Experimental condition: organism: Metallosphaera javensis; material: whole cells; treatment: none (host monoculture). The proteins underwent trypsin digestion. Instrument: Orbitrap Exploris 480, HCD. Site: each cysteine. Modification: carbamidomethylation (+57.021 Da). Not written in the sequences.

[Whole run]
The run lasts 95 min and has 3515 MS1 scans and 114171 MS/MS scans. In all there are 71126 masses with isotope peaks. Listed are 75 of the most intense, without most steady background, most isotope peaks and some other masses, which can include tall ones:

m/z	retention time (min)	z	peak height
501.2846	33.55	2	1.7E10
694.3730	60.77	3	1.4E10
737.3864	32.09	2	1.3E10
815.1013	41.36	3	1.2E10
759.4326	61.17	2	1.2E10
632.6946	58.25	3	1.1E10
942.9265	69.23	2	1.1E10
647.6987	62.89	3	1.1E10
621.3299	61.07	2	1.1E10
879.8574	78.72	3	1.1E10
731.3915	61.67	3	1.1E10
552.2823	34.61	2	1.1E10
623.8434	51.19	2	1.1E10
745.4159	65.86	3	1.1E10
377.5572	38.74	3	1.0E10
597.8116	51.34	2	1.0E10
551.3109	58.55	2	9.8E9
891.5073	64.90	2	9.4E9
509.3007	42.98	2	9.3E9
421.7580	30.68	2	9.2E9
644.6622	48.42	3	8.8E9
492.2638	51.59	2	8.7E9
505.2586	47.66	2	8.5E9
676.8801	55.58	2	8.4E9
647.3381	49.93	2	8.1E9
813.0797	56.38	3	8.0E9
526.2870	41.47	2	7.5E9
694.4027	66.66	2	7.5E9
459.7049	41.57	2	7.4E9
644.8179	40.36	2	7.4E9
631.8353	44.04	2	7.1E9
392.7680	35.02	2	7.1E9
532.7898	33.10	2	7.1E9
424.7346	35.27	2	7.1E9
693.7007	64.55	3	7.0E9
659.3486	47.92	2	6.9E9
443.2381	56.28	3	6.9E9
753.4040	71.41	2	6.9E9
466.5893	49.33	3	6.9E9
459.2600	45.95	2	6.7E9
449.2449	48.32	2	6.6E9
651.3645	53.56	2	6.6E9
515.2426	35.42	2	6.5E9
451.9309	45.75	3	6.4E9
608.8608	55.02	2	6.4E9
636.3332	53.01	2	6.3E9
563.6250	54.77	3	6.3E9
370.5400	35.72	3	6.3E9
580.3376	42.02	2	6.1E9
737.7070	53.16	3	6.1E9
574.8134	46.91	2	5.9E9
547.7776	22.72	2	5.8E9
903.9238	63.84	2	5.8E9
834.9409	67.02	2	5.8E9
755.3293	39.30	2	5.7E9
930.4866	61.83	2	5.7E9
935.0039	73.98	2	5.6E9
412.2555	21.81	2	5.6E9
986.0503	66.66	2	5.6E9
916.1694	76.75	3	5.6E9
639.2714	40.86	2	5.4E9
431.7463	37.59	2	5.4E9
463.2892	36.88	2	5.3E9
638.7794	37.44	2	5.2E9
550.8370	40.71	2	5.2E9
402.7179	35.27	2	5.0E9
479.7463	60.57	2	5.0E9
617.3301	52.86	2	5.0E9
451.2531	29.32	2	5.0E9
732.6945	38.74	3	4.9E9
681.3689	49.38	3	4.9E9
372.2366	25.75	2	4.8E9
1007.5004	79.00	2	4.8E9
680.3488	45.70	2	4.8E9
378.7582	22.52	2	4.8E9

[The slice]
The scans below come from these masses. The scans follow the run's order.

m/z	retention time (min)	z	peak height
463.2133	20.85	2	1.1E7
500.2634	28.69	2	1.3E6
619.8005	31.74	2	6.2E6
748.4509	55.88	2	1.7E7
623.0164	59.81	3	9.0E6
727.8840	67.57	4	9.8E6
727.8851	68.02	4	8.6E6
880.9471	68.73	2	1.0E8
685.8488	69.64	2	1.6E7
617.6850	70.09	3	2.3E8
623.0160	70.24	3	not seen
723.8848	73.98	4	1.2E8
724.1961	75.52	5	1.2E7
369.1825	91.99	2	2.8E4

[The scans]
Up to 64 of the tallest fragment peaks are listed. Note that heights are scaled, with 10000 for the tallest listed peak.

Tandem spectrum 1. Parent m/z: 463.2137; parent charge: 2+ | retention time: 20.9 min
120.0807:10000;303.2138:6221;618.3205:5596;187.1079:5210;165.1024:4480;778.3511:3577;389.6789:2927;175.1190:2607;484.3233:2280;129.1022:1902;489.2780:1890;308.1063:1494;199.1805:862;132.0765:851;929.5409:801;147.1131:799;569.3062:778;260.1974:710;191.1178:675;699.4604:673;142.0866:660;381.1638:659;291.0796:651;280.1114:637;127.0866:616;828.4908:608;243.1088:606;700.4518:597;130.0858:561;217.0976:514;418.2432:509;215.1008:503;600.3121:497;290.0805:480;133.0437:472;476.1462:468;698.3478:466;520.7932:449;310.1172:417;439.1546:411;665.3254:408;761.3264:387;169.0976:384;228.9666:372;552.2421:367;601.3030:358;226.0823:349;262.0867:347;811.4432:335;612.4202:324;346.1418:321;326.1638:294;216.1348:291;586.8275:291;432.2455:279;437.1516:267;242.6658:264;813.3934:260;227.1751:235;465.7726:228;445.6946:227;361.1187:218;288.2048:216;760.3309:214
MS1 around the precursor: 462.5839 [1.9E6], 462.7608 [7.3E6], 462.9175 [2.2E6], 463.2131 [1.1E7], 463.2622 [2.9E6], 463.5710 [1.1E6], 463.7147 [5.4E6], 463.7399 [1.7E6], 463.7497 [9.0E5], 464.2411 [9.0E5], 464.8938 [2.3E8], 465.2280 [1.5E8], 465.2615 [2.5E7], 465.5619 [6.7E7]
Rank 1: FCEADKR
Match probability: 0.99
Assignments: 120.0807 immonium F | 133.0437 immonium C(cam) | 175.1190 y(1)+ | 262.0867 internal CE-CO | 280.1114 a(2)+ | 290.0805 internal CE | 303.2138 y(2)+ | 308.1063 b(2)+ | 361.1187 internal CEA | 381.1638 y(6)-NH3++ | 389.6789 y(6)++ | 418.2432 y(3)+ | 437.1516 b(3)+ | 476.1462 internal CEAD | 489.2780 y(4)+ | 600.3121 y(5)-H2O+ | 618.3205 y(5)+ | 761.3264 y(6)-NH3+ | 778.3511 y(6)+

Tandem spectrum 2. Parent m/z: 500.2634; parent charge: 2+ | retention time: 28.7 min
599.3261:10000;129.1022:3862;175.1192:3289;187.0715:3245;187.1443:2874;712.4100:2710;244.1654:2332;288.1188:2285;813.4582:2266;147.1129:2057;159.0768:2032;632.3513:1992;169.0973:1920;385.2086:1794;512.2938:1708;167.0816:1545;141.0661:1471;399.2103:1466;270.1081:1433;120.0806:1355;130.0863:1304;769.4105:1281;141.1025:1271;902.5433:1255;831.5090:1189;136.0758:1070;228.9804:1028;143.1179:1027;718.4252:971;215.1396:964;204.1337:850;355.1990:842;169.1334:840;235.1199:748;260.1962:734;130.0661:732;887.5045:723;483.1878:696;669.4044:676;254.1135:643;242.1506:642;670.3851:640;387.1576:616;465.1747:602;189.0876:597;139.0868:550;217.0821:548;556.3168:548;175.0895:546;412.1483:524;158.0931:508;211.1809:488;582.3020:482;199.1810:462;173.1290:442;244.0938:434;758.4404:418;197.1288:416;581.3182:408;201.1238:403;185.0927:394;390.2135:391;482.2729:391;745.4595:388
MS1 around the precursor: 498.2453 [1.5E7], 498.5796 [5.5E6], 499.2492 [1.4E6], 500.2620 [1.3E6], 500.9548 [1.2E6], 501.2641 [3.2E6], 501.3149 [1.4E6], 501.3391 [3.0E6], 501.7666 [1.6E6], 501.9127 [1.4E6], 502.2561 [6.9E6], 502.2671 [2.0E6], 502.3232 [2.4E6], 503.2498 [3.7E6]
Rank 1: GETISLSHR
Match probability: 0.99
Assignments: 158.0931 y(1)-NH3+ | 159.0768 a(2)+ | 175.1192 y(1)+ | 187.0715 b(2)+ | 270.1081 b(3)-H2O+ | 288.1188 b(3)+ | 399.2103 y(3)+ | 512.2938 y(4)+ | 581.3182 y(5)-H2O+ | 582.3020 y(5)-NH3+ | 599.3261 y(5)+ | 712.4100 y(6)+ | 813.4582 y(7)+

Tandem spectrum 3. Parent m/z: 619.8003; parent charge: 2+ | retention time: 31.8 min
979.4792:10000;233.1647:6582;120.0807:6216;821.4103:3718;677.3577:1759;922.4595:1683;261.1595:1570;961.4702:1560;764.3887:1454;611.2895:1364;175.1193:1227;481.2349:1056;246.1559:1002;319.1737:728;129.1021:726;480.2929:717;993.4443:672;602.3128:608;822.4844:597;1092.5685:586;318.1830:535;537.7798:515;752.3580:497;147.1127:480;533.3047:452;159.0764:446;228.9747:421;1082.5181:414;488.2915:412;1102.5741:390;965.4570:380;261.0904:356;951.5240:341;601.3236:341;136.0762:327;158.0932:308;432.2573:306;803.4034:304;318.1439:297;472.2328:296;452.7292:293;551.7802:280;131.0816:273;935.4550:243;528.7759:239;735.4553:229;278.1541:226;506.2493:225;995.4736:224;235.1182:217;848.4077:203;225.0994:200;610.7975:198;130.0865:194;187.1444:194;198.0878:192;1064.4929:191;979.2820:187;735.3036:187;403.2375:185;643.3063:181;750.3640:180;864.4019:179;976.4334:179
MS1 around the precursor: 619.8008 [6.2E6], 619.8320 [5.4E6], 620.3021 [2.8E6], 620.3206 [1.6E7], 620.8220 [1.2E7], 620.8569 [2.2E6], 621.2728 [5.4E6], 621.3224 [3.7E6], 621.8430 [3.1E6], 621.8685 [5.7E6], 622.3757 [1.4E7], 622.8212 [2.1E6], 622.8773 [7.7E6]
Rank 1: RSFLDMNEAR
Match probability: 0.99
Assignments: 120.0807 immonium F | 158.0932 y(1)-NH3+ | 175.1193 y(1)+ | 246.1559 y(2)+ | 610.7975 precursor-H2O++ | 611.2895 precursor-NH3++ | 735.3036 y(6)+ | 750.3640 b(6)+ | 848.4077 y(7)+ | 864.4019 b(7)+ | 965.4570 a(8)+ | 976.4334 b(8)-NH3+ | 993.4443 b(8)+ | 995.4736 y(8)+ | 1064.4929 b(9)+

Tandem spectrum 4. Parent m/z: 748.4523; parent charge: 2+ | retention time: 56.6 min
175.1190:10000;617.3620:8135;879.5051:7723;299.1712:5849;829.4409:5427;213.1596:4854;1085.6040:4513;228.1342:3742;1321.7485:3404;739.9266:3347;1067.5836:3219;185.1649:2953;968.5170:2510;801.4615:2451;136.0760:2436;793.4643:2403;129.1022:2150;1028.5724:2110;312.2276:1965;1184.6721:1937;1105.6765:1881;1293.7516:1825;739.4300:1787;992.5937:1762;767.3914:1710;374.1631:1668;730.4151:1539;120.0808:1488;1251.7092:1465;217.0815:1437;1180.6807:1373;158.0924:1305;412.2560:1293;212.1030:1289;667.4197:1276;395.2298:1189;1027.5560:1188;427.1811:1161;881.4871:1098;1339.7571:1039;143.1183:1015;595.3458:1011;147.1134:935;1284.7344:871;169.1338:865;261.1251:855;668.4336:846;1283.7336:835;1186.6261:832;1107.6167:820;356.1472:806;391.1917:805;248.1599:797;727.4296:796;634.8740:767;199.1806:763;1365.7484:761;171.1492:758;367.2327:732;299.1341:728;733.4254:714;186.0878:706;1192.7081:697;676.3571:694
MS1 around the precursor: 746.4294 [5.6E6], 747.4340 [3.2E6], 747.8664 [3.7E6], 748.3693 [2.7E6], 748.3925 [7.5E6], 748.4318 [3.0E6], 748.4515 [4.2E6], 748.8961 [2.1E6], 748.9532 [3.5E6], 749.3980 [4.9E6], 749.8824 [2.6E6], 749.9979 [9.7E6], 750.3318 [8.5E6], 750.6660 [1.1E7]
Rank 1: VIVVGGGIAGTIVANR
Match probability: 0.90
Assignments: 158.0924 y(1)-NH3+ | 175.1190 y(1)+ | 185.1649 a(2)+ | 213.1596 b(2)+ | 228.1342 internal GGI | 299.1712 internal GGIA | 312.2276 b(3)+ | 730.4151 y(7)+ | 739.9266 precursor-NH3++ | 801.4615 y(8)+ | 1028.5724 y(11)+ | 1067.5836 y(12)-H2O+ | 1085.6040 y(12)+ | 1184.6721 y(13)+ | 1283.7336 y(14)+ | 1284.7344 y(14)+ isotope

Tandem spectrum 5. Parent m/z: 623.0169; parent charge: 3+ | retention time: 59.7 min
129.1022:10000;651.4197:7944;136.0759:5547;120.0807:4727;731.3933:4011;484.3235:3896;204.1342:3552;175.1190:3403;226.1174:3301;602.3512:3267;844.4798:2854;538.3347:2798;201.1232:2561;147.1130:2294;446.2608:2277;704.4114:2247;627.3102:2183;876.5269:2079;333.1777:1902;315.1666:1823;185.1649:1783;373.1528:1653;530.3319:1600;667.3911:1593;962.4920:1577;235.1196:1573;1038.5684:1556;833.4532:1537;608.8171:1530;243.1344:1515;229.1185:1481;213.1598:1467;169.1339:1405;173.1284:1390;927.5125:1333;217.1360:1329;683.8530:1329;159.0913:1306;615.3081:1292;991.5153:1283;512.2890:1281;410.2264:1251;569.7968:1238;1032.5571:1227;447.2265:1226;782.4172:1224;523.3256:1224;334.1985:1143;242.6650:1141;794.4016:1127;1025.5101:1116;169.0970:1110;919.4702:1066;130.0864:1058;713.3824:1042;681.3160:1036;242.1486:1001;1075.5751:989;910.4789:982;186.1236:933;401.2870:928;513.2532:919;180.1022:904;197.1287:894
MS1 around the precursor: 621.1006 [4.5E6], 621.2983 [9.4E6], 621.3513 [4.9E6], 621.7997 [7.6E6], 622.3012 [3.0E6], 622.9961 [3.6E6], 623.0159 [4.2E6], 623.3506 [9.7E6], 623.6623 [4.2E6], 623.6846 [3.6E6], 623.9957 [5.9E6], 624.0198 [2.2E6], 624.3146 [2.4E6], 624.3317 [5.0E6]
Rank 1: K(+14.02)PGLQIPQM(+15.99)IEGVLEGK
Match probability: 0.55
Assignments: 129.1022 y(1)-H2O+ | 130.0864 y(1)-NH3+ | 147.1130 y(1)+ | 186.1236 y(2)-H2O+ | 197.1287 b(4)-NH3++ | 204.1342 y(2)+ | 315.1666 y(3)-H2O+ | 333.1777 y(3)+ | 373.1528 internal PQM(+15.99) | 446.2608 y(4)+ | 512.2890 b(9)++ | 538.3347 b(5)+ | 602.3512 y(6)+ | 608.8171 y(11)++ | 651.4197 b(6)+ | 713.3824 y(7)-H2O+ | 731.3933 y(7)+ | 844.4798 y(8)+ | 876.5269 b(8)+ | 927.5125 y(9)-CH4SO+ | 991.5153 y(9)+

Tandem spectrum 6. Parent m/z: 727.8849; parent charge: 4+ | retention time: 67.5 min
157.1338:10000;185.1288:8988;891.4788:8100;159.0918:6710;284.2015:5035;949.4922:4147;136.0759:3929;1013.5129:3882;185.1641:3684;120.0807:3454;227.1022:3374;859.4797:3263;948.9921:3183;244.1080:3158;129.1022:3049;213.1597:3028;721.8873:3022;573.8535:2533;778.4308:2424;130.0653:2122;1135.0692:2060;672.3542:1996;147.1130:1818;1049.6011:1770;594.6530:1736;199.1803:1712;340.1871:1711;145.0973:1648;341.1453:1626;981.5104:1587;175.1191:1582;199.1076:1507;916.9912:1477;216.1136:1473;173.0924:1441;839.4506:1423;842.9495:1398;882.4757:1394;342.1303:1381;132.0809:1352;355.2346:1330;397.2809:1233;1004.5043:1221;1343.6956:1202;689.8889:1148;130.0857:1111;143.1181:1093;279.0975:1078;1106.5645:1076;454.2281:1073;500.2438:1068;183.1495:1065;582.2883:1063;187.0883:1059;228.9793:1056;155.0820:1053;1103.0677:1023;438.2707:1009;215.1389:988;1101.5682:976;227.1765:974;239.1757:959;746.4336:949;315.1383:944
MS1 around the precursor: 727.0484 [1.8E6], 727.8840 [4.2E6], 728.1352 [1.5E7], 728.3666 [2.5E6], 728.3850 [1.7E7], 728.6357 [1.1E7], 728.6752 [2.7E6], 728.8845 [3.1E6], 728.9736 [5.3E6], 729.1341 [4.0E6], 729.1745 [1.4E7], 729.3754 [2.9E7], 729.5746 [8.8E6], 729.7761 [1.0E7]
Rank 1: AIVLATAGWEDPEIVLEAQK(+14.02)M(+15.99)ISEHK
Match probability: 0.80
Assignments: 129.1022 y(1)-H2O+ | 130.0857 y(1)-NH3+ | 145.0973 internal AT-CO | 147.1130 y(1)+ | 155.0820 internal AT-H2O | 157.1338 a(2)+ | 159.0918 immonium W | 173.0924 internal AT | 185.1288 b(2)+ | 185.1641 internal IV-CO | 199.1076 internal PE-CO | 213.1597 internal IV | 216.1136 internal GW-CO | 227.1022 internal PE | 244.1080 internal GW | 284.2015 b(3)+ | 340.1871 internal PEI | 342.1303 internal EDP | 397.2809 b(4)+ | 500.2438 y(4)+ | 594.6530 y(15)+++ | 672.3542 y(11)++ | 689.8889 y(12)-CH4SO++ | 721.8873 y(12)++ | 746.4336 y(13)-CH4SO++ | 778.4308 y(13)++ | 842.9495 y(14)++ | 859.4797 y(15)-CH4SO++ | 882.4757 y(15)-H2O++ | 891.4788 y(15)++ | 916.9912 y(16)-CH4SO++ | 948.9921 y(16)++ | 949.4922 y(16)++ isotope | 981.5104 y(17)-CH4SO++ | 1004.5043 y(17)-H2O++ | 1013.5129 y(17)++ | 1101.5682 y(9)+ | 1103.0677 y(19)-CH4SO++ | 1106.5645 y(18)++ | 1135.0692 y(19)++ | 1343.6956 y(11)+

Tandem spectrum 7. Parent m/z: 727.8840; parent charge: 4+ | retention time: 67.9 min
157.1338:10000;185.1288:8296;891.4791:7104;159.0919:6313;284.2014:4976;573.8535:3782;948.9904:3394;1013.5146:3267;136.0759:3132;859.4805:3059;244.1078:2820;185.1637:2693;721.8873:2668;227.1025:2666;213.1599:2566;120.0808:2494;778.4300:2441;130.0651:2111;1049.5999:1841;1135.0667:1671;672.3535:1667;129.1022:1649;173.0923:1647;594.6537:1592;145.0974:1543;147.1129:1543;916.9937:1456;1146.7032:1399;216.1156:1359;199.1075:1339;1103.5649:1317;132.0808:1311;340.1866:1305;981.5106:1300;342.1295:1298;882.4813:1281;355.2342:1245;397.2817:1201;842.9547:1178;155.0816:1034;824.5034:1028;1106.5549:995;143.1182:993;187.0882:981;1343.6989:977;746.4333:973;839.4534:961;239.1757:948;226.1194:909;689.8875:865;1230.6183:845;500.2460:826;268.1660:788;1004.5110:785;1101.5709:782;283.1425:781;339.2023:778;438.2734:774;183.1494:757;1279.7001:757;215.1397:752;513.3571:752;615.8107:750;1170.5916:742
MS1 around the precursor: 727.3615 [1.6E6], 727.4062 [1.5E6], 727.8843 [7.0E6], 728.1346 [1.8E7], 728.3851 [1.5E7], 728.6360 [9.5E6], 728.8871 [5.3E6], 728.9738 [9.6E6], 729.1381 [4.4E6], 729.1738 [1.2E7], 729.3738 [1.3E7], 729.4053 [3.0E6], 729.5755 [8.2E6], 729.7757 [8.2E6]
Rank 1: AIVLATAGWEDPEIVLEAQK(+14.02)M(+15.99)ISEHK
Match probability: 0.80
Assignments: 129.1022 y(1)-H2O+ | 145.0974 internal AT-CO | 147.1129 y(1)+ | 155.0816 internal AT-H2O | 157.1338 a(2)+ | 159.0919 immonium W | 173.0923 internal AT | 185.1288 b(2)+ | 185.1637 internal IV-CO | 199.1075 internal PE-CO | 213.1599 internal IV | 216.1156 internal GW-CO | 227.1025 internal PE | 244.1078 internal GW | 340.1866 internal PEI | 342.1295 internal EDP | 397.2817 b(4)+ | 500.2460 y(4)+ | 594.6537 y(15)+++ | 615.8107 y(10)++ | 672.3535 y(11)++ | 689.8875 y(12)-CH4SO++ | 721.8873 y(12)++ | 746.4333 y(13)-CH4SO++ | 778.4300 y(13)++ | 842.9547 y(14)++ | 859.4805 y(15)-CH4SO++ | 882.4813 y(15)-H2O++ | 891.4791 y(15)++ | 916.9937 y(16)-CH4SO++ | 948.9904 y(16)++ | 981.5106 y(17)-CH4SO++ | 1004.5110 y(17)-H2O++ | 1013.5146 y(17)++ | 1101.5709 y(9)+ | 1106.5549 y(18)++ | 1135.0667 y(19)++ | 1170.5916 y(20)++ | 1230.6183 y(10)+ | 1279.7001 y(11)-CH4SO+ | 1343.6989 y(11)+

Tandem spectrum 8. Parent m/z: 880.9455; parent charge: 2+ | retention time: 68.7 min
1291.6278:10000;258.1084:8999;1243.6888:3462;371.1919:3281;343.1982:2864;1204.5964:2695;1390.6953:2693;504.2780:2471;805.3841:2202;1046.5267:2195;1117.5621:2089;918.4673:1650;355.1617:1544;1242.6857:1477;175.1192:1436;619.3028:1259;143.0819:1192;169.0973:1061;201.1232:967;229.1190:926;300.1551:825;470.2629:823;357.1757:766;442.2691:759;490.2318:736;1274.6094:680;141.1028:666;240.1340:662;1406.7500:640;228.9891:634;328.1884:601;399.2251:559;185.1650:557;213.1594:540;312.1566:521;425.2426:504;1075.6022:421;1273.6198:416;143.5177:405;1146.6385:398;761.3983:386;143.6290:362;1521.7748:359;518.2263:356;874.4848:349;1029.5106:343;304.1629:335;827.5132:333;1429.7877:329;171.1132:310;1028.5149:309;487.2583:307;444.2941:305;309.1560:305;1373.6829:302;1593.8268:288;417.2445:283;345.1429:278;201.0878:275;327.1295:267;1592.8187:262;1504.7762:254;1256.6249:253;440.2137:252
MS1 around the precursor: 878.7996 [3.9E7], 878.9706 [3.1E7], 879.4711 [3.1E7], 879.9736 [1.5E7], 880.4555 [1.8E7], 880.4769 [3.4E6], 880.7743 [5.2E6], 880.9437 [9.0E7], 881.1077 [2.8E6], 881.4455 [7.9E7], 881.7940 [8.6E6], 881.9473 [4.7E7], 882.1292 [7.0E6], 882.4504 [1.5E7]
Rank 1: AADLVSSAQLWDSLER
Match probability: 0.99
Assignments: 143.0819 b(2)+ | 175.1192 y(1)+ | 185.1650 internal LV-CO | 201.1232 internal SL | 213.1594 internal LV | 229.1190 internal DL | 258.1084 b(3)+ | 300.1551 internal ADL | 304.1629 y(2)+ | 328.1884 internal DLV | 343.1982 a(4)+ | 371.1919 b(4)+ | 399.2251 internal ADLV | 417.2445 y(3)+ | 442.2691 a(5)+ | 470.2629 b(5)+ | 504.2780 y(4)+ | 619.3028 y(5)+ | 805.3841 y(6)+ | 918.4673 y(7)+ | 1028.5149 y(8)-H2O+ | 1029.5106 y(8)-H2O+ isotope | 1046.5267 y(8)+ | 1117.5621 y(9)+ | 1204.5964 y(10)+ | 1273.6198 y(11)-H2O+ | 1274.6094 y(11)-NH3+ | 1291.6278 y(11)+ | 1390.6953 y(12)+

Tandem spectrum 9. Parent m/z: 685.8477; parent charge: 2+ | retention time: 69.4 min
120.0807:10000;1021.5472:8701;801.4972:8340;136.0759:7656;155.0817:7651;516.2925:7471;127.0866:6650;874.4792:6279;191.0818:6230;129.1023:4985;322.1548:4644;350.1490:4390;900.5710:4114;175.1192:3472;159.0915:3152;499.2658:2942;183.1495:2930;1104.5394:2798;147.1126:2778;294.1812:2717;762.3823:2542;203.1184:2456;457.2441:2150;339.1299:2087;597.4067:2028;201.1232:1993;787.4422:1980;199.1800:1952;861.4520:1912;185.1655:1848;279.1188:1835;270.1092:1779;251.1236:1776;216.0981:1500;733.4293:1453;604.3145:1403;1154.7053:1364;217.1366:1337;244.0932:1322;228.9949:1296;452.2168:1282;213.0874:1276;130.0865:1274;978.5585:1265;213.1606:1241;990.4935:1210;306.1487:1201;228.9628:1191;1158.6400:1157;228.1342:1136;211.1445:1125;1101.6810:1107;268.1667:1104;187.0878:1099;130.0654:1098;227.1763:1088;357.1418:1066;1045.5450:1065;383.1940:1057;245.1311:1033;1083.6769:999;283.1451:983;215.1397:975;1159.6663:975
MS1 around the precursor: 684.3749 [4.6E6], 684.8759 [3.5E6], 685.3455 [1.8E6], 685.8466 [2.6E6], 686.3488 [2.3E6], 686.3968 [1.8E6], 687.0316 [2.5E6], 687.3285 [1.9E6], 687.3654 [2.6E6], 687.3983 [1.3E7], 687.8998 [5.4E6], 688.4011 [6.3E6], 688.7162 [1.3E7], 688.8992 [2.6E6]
Rank 1: YWFSTGIPPFR
Match probability: 0.95
Assignments: 120.0807 immonium F | 136.0759 immonium Y | 159.0915 immonium W | 175.1192 y(1)+ | 268.1667 internal GIP | 322.1548 a(2)+ | 350.1490 b(2)+ | 499.2658 y(4)-NH3+ | 516.2925 y(4)+ | 604.3145 y(10)++ | 787.4422 y(7)+ | 874.4792 y(8)+ | 1021.5472 y(9)+

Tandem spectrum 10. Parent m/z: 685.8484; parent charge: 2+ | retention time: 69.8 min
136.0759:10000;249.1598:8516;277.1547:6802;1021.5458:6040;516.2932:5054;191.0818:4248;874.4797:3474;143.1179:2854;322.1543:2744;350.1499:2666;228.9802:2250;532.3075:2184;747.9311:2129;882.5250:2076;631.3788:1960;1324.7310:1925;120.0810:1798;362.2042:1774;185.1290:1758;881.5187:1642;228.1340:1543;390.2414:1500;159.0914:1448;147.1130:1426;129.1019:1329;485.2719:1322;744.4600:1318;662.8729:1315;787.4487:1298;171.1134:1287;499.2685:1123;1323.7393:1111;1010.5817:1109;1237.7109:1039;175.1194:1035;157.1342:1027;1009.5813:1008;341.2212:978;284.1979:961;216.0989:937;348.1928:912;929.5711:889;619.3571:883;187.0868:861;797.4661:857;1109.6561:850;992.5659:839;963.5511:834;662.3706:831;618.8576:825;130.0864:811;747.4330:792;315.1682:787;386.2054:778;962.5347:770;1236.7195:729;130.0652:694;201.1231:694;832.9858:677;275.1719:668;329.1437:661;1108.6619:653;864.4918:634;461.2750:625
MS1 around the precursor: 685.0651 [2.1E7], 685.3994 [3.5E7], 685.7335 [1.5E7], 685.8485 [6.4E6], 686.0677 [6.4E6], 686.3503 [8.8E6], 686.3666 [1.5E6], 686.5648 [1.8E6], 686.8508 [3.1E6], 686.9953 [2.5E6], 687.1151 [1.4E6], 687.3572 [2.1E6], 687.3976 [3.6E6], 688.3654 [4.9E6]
Same precursor as scan 9 and at about the same time. Recurring here: scan 9's b(2)+, y(1)+, y(4)+, y(7)+, y(8)+ and y(9)+.
Rank 1: YWFSTGIPPFR
Match probability: 0.90
Assignments: 120.0810 immonium F | 136.0759 immonium Y | 159.0914 immonium W | 175.1194 y(1)+ | 322.1543 a(2)+ | 350.1499 b(2)+ | 499.2685 y(4)-NH3+ | 516.2932 y(4)+ | 787.4487 y(7)+ | 874.4797 y(8)+ | 1021.5458 y(9)+

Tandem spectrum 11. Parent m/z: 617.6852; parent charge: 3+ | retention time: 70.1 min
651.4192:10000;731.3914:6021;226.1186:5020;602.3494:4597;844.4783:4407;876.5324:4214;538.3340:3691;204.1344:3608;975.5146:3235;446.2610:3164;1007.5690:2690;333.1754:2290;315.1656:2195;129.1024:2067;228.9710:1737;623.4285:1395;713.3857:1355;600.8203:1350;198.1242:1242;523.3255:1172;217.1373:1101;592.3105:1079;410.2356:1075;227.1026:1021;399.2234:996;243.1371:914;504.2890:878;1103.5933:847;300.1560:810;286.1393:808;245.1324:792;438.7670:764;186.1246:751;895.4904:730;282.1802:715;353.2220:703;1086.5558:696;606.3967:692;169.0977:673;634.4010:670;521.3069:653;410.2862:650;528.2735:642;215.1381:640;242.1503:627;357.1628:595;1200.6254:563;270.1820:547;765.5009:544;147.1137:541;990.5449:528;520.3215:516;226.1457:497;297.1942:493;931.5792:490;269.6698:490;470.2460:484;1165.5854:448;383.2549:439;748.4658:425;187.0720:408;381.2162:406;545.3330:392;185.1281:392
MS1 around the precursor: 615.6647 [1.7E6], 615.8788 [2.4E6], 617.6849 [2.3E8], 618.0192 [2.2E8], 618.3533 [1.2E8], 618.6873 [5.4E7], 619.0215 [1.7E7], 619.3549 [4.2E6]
Rank 1: K(+14.02)PGLQIPQMIEGVLEGK
Match probability: 0.75
Assignments: 129.1024 y(1)-H2O+ | 147.1137 y(1)+ | 186.1246 y(2)-H2O+ | 187.0720 internal EG | 198.1242 internal PQ-CO | 204.1344 y(2)+ | 217.1373 internal MI-CO | 226.1186 internal PQ | 242.1503 internal LQ | 245.1324 internal MI | 269.6698 b(5)++ | 270.1820 internal GVL | 286.1393 internal EGV | 297.1942 b(3)+ | 300.1560 internal IEG | 315.1656 y(3)-H2O+ | 333.1754 y(3)+ | 399.2234 internal IEGV | 438.7670 b(8)++ | 446.2610 y(4)+ | 470.2460 internal IPQM | 504.2890 b(9)++ | 520.3215 b(5)-H2O+ | 521.3069 b(5)-NH3+ | 538.3340 b(5)+ | 545.3330 y(5)+ | 592.3105 y(11)-NH3++ | 600.8203 y(11)++ | 602.3494 y(6)+ | 623.4285 a(6)+ | 634.4010 b(6)-NH3+ | 651.4192 b(6)+ | 713.3857 y(7)-H2O+ | 731.3914 y(7)+ | 748.4658 b(7)+ | 844.4783 y(8)+ | 876.5324 b(8)+ | 975.5146 y(9)+ | 990.5449 b(9)-NH3+ | 1007.5690 b(9)+ | 1086.5558 y(10)-NH3+ | 1103.5933 y(10)+ | 1200.6254 y(11)+

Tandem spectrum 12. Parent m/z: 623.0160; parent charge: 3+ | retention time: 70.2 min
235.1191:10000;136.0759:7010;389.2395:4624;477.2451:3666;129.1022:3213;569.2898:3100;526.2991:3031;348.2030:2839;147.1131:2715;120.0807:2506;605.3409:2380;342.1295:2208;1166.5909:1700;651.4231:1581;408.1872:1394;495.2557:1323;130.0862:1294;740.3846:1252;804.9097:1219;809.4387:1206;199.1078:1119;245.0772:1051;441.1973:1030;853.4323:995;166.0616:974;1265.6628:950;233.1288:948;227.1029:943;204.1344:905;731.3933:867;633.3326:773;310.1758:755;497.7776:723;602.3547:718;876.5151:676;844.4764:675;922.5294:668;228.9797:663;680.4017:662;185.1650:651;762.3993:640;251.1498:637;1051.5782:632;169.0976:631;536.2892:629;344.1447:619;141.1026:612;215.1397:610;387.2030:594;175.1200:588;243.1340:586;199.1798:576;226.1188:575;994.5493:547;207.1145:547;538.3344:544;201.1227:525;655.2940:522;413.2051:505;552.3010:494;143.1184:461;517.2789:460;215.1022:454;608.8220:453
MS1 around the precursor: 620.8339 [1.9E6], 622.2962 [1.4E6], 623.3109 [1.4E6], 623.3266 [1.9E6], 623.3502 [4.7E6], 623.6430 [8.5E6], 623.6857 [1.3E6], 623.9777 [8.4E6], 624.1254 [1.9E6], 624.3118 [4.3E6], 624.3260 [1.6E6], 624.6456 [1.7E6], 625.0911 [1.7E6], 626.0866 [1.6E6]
Rank 1: K(+14.02)PGLQIPQM(+15.99)IEGVLEGK
Match probability: 0.35
Assignments: 129.1022 y(1)-H2O+ | 130.0862 y(1)-NH3+ | 147.1131 y(1)+ | 204.1344 y(2)+ | 538.3344 b(5)+ | 602.3547 y(6)+ | 608.8220 y(11)++ | 651.4231 b(6)+ | 731.3933 y(7)+ | 844.4764 y(8)+

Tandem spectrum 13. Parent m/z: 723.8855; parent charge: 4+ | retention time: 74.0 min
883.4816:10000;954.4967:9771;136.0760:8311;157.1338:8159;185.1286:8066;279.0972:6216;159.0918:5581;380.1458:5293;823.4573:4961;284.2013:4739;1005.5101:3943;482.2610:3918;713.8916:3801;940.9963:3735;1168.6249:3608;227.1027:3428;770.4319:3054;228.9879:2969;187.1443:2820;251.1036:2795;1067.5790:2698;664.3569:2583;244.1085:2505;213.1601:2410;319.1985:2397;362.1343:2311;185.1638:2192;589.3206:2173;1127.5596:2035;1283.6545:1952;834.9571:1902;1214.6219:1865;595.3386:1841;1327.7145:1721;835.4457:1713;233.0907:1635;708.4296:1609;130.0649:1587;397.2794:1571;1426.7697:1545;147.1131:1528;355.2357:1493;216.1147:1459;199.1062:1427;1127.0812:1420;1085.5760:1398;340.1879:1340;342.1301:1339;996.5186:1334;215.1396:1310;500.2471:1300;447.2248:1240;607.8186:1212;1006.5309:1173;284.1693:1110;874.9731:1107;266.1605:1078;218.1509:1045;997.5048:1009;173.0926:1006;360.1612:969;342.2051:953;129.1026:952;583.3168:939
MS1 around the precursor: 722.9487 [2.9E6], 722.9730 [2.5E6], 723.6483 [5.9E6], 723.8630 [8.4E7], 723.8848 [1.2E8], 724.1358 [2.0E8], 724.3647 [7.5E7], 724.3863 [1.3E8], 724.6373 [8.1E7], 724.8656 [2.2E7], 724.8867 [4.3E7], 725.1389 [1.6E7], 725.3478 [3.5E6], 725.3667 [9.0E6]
Rank 1: AIVLATAGWEDPEIVLEAQK(+14.02)MISEHK
Match probability: 0.80
Assignments: 129.1026 y(1)-H2O+ | 147.1131 y(1)+ | 157.1338 a(2)+ | 159.0918 immonium W | 173.0926 internal AT | 185.1286 b(2)+ | 185.1638 internal IV-CO | 199.1062 internal PE-CO | 213.1601 internal IV | 216.1147 internal GW-CO | 227.1027 internal PE | 244.1085 internal GW | 266.1605 y(2)-H2O+ | 284.1693 y(2)+ | 284.2013 b(3)+ | 340.1879 internal PEI | 342.1301 internal EDP | 342.2051 internal EIV | 397.2794 b(4)+ | 500.2471 y(4)+ | 589.3206 y(15)+++ | 607.8186 y(10)++ | 664.3569 y(11)++ | 713.8916 y(12)++ | 770.4319 y(13)++ | 834.9571 y(14)++ | 874.9731 y(15)-NH3++ | 883.4816 y(15)++ | 940.9963 y(16)++ | 996.5186 y(8)-H2O+ | 997.5048 y(8)-NH3+ | 1005.5101 y(17)++ | 1067.5790 y(9)-H2O+ | 1085.5760 y(9)+ | 1127.0812 y(19)++ | 1127.5596 b(11)+ | 1214.6219 y(10)+ | 1327.7145 y(11)+ | 1426.7697 y(12)+

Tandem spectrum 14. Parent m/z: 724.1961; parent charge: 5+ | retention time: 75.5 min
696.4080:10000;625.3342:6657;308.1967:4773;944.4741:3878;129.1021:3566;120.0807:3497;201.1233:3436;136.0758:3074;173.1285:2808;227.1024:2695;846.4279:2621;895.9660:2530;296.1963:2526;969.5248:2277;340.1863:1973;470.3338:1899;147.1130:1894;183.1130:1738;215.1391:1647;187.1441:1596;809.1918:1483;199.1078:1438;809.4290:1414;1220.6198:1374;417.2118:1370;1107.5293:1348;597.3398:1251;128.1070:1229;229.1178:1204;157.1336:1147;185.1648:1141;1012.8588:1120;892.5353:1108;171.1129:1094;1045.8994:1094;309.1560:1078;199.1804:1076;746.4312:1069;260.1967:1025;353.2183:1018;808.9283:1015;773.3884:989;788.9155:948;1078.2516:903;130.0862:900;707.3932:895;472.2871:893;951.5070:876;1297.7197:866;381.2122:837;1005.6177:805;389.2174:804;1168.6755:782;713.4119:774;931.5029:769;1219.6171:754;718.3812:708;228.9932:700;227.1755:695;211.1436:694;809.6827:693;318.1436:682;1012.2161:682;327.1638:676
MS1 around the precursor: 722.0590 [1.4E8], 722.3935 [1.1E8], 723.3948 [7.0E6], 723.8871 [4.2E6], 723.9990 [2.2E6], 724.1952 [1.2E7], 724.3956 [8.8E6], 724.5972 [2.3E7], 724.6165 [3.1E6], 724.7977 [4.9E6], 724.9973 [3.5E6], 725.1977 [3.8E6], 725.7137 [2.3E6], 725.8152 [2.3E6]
Rank 1: VTLAPTQPIRFDQTFVDYVKEYLMYKPLIK
Match probability: 0.99
Assignments: 120.0807 immonium F | 129.1021 y(1)-H2O+ | 130.0862 y(1)-NH3+ | 136.0758 immonium Y | 147.1130 y(1)+ | 173.1285 a(2)+ | 183.1130 b(2)-H2O+ | 187.1441 y(3)++ | 201.1233 b(2)+ | 260.1967 y(2)+ | 296.1963 b(3)-H2O+ | 309.1560 internal PTQ-H2O | 327.1638 internal PTQ | 389.2174 internal YKP | 470.3338 y(4)+ | 713.4119 y(11)++ | 892.5353 y(7)+ | 969.5248 y(23)+++ | 1005.6177 y(8)+ | 1012.2161 y(24)+++ | 1045.8994 y(25)+++ | 1078.2516 y(26)+++ | 1168.6755 y(9)+ | 1297.7197 y(10)+

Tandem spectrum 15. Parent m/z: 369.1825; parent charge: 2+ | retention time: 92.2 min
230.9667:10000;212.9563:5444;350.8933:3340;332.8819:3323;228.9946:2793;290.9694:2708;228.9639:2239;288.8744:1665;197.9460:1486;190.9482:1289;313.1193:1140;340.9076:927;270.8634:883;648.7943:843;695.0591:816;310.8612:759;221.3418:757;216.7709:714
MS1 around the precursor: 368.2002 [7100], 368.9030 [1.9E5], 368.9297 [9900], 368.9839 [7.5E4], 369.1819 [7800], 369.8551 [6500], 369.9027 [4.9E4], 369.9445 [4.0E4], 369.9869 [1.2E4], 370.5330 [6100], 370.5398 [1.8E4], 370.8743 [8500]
Rank 1: no confident match

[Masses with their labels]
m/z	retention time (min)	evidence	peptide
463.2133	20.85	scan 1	FCEADKR
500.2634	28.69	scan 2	GETISLSHR
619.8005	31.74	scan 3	RSFLDMNEAR
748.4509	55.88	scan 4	VIVVGGGIAGTIVANR
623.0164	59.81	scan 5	K(+14.02)PGLQIPQM(+15.99)IEGVLEGK (uncertain)
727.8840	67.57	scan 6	AIVLATAGWEDPEIVLEAQK(+14.02)M(+15.99)ISEHK (uncertain)
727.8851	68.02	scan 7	AIVLATAGWEDPEIVLEAQK(+14.02)M(+15.99)ISEHK (uncertain)
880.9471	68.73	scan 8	AADLVSSAQLWDSLER
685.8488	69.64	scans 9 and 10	YWFSTGIPPFR
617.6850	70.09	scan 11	K(+14.02)PGLQIPQMIEGVLEGK (uncertain)
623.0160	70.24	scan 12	K(+14.02)PGLQIPQM(+15.99)IEGVLEGK (only a guess)
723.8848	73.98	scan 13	AIVLATAGWEDPEIVLEAQK(+14.02)MISEHK (uncertain)
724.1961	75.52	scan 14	VTLAPTQPIRFDQTFVDYVKEYLMYKPLIK
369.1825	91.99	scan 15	not assigned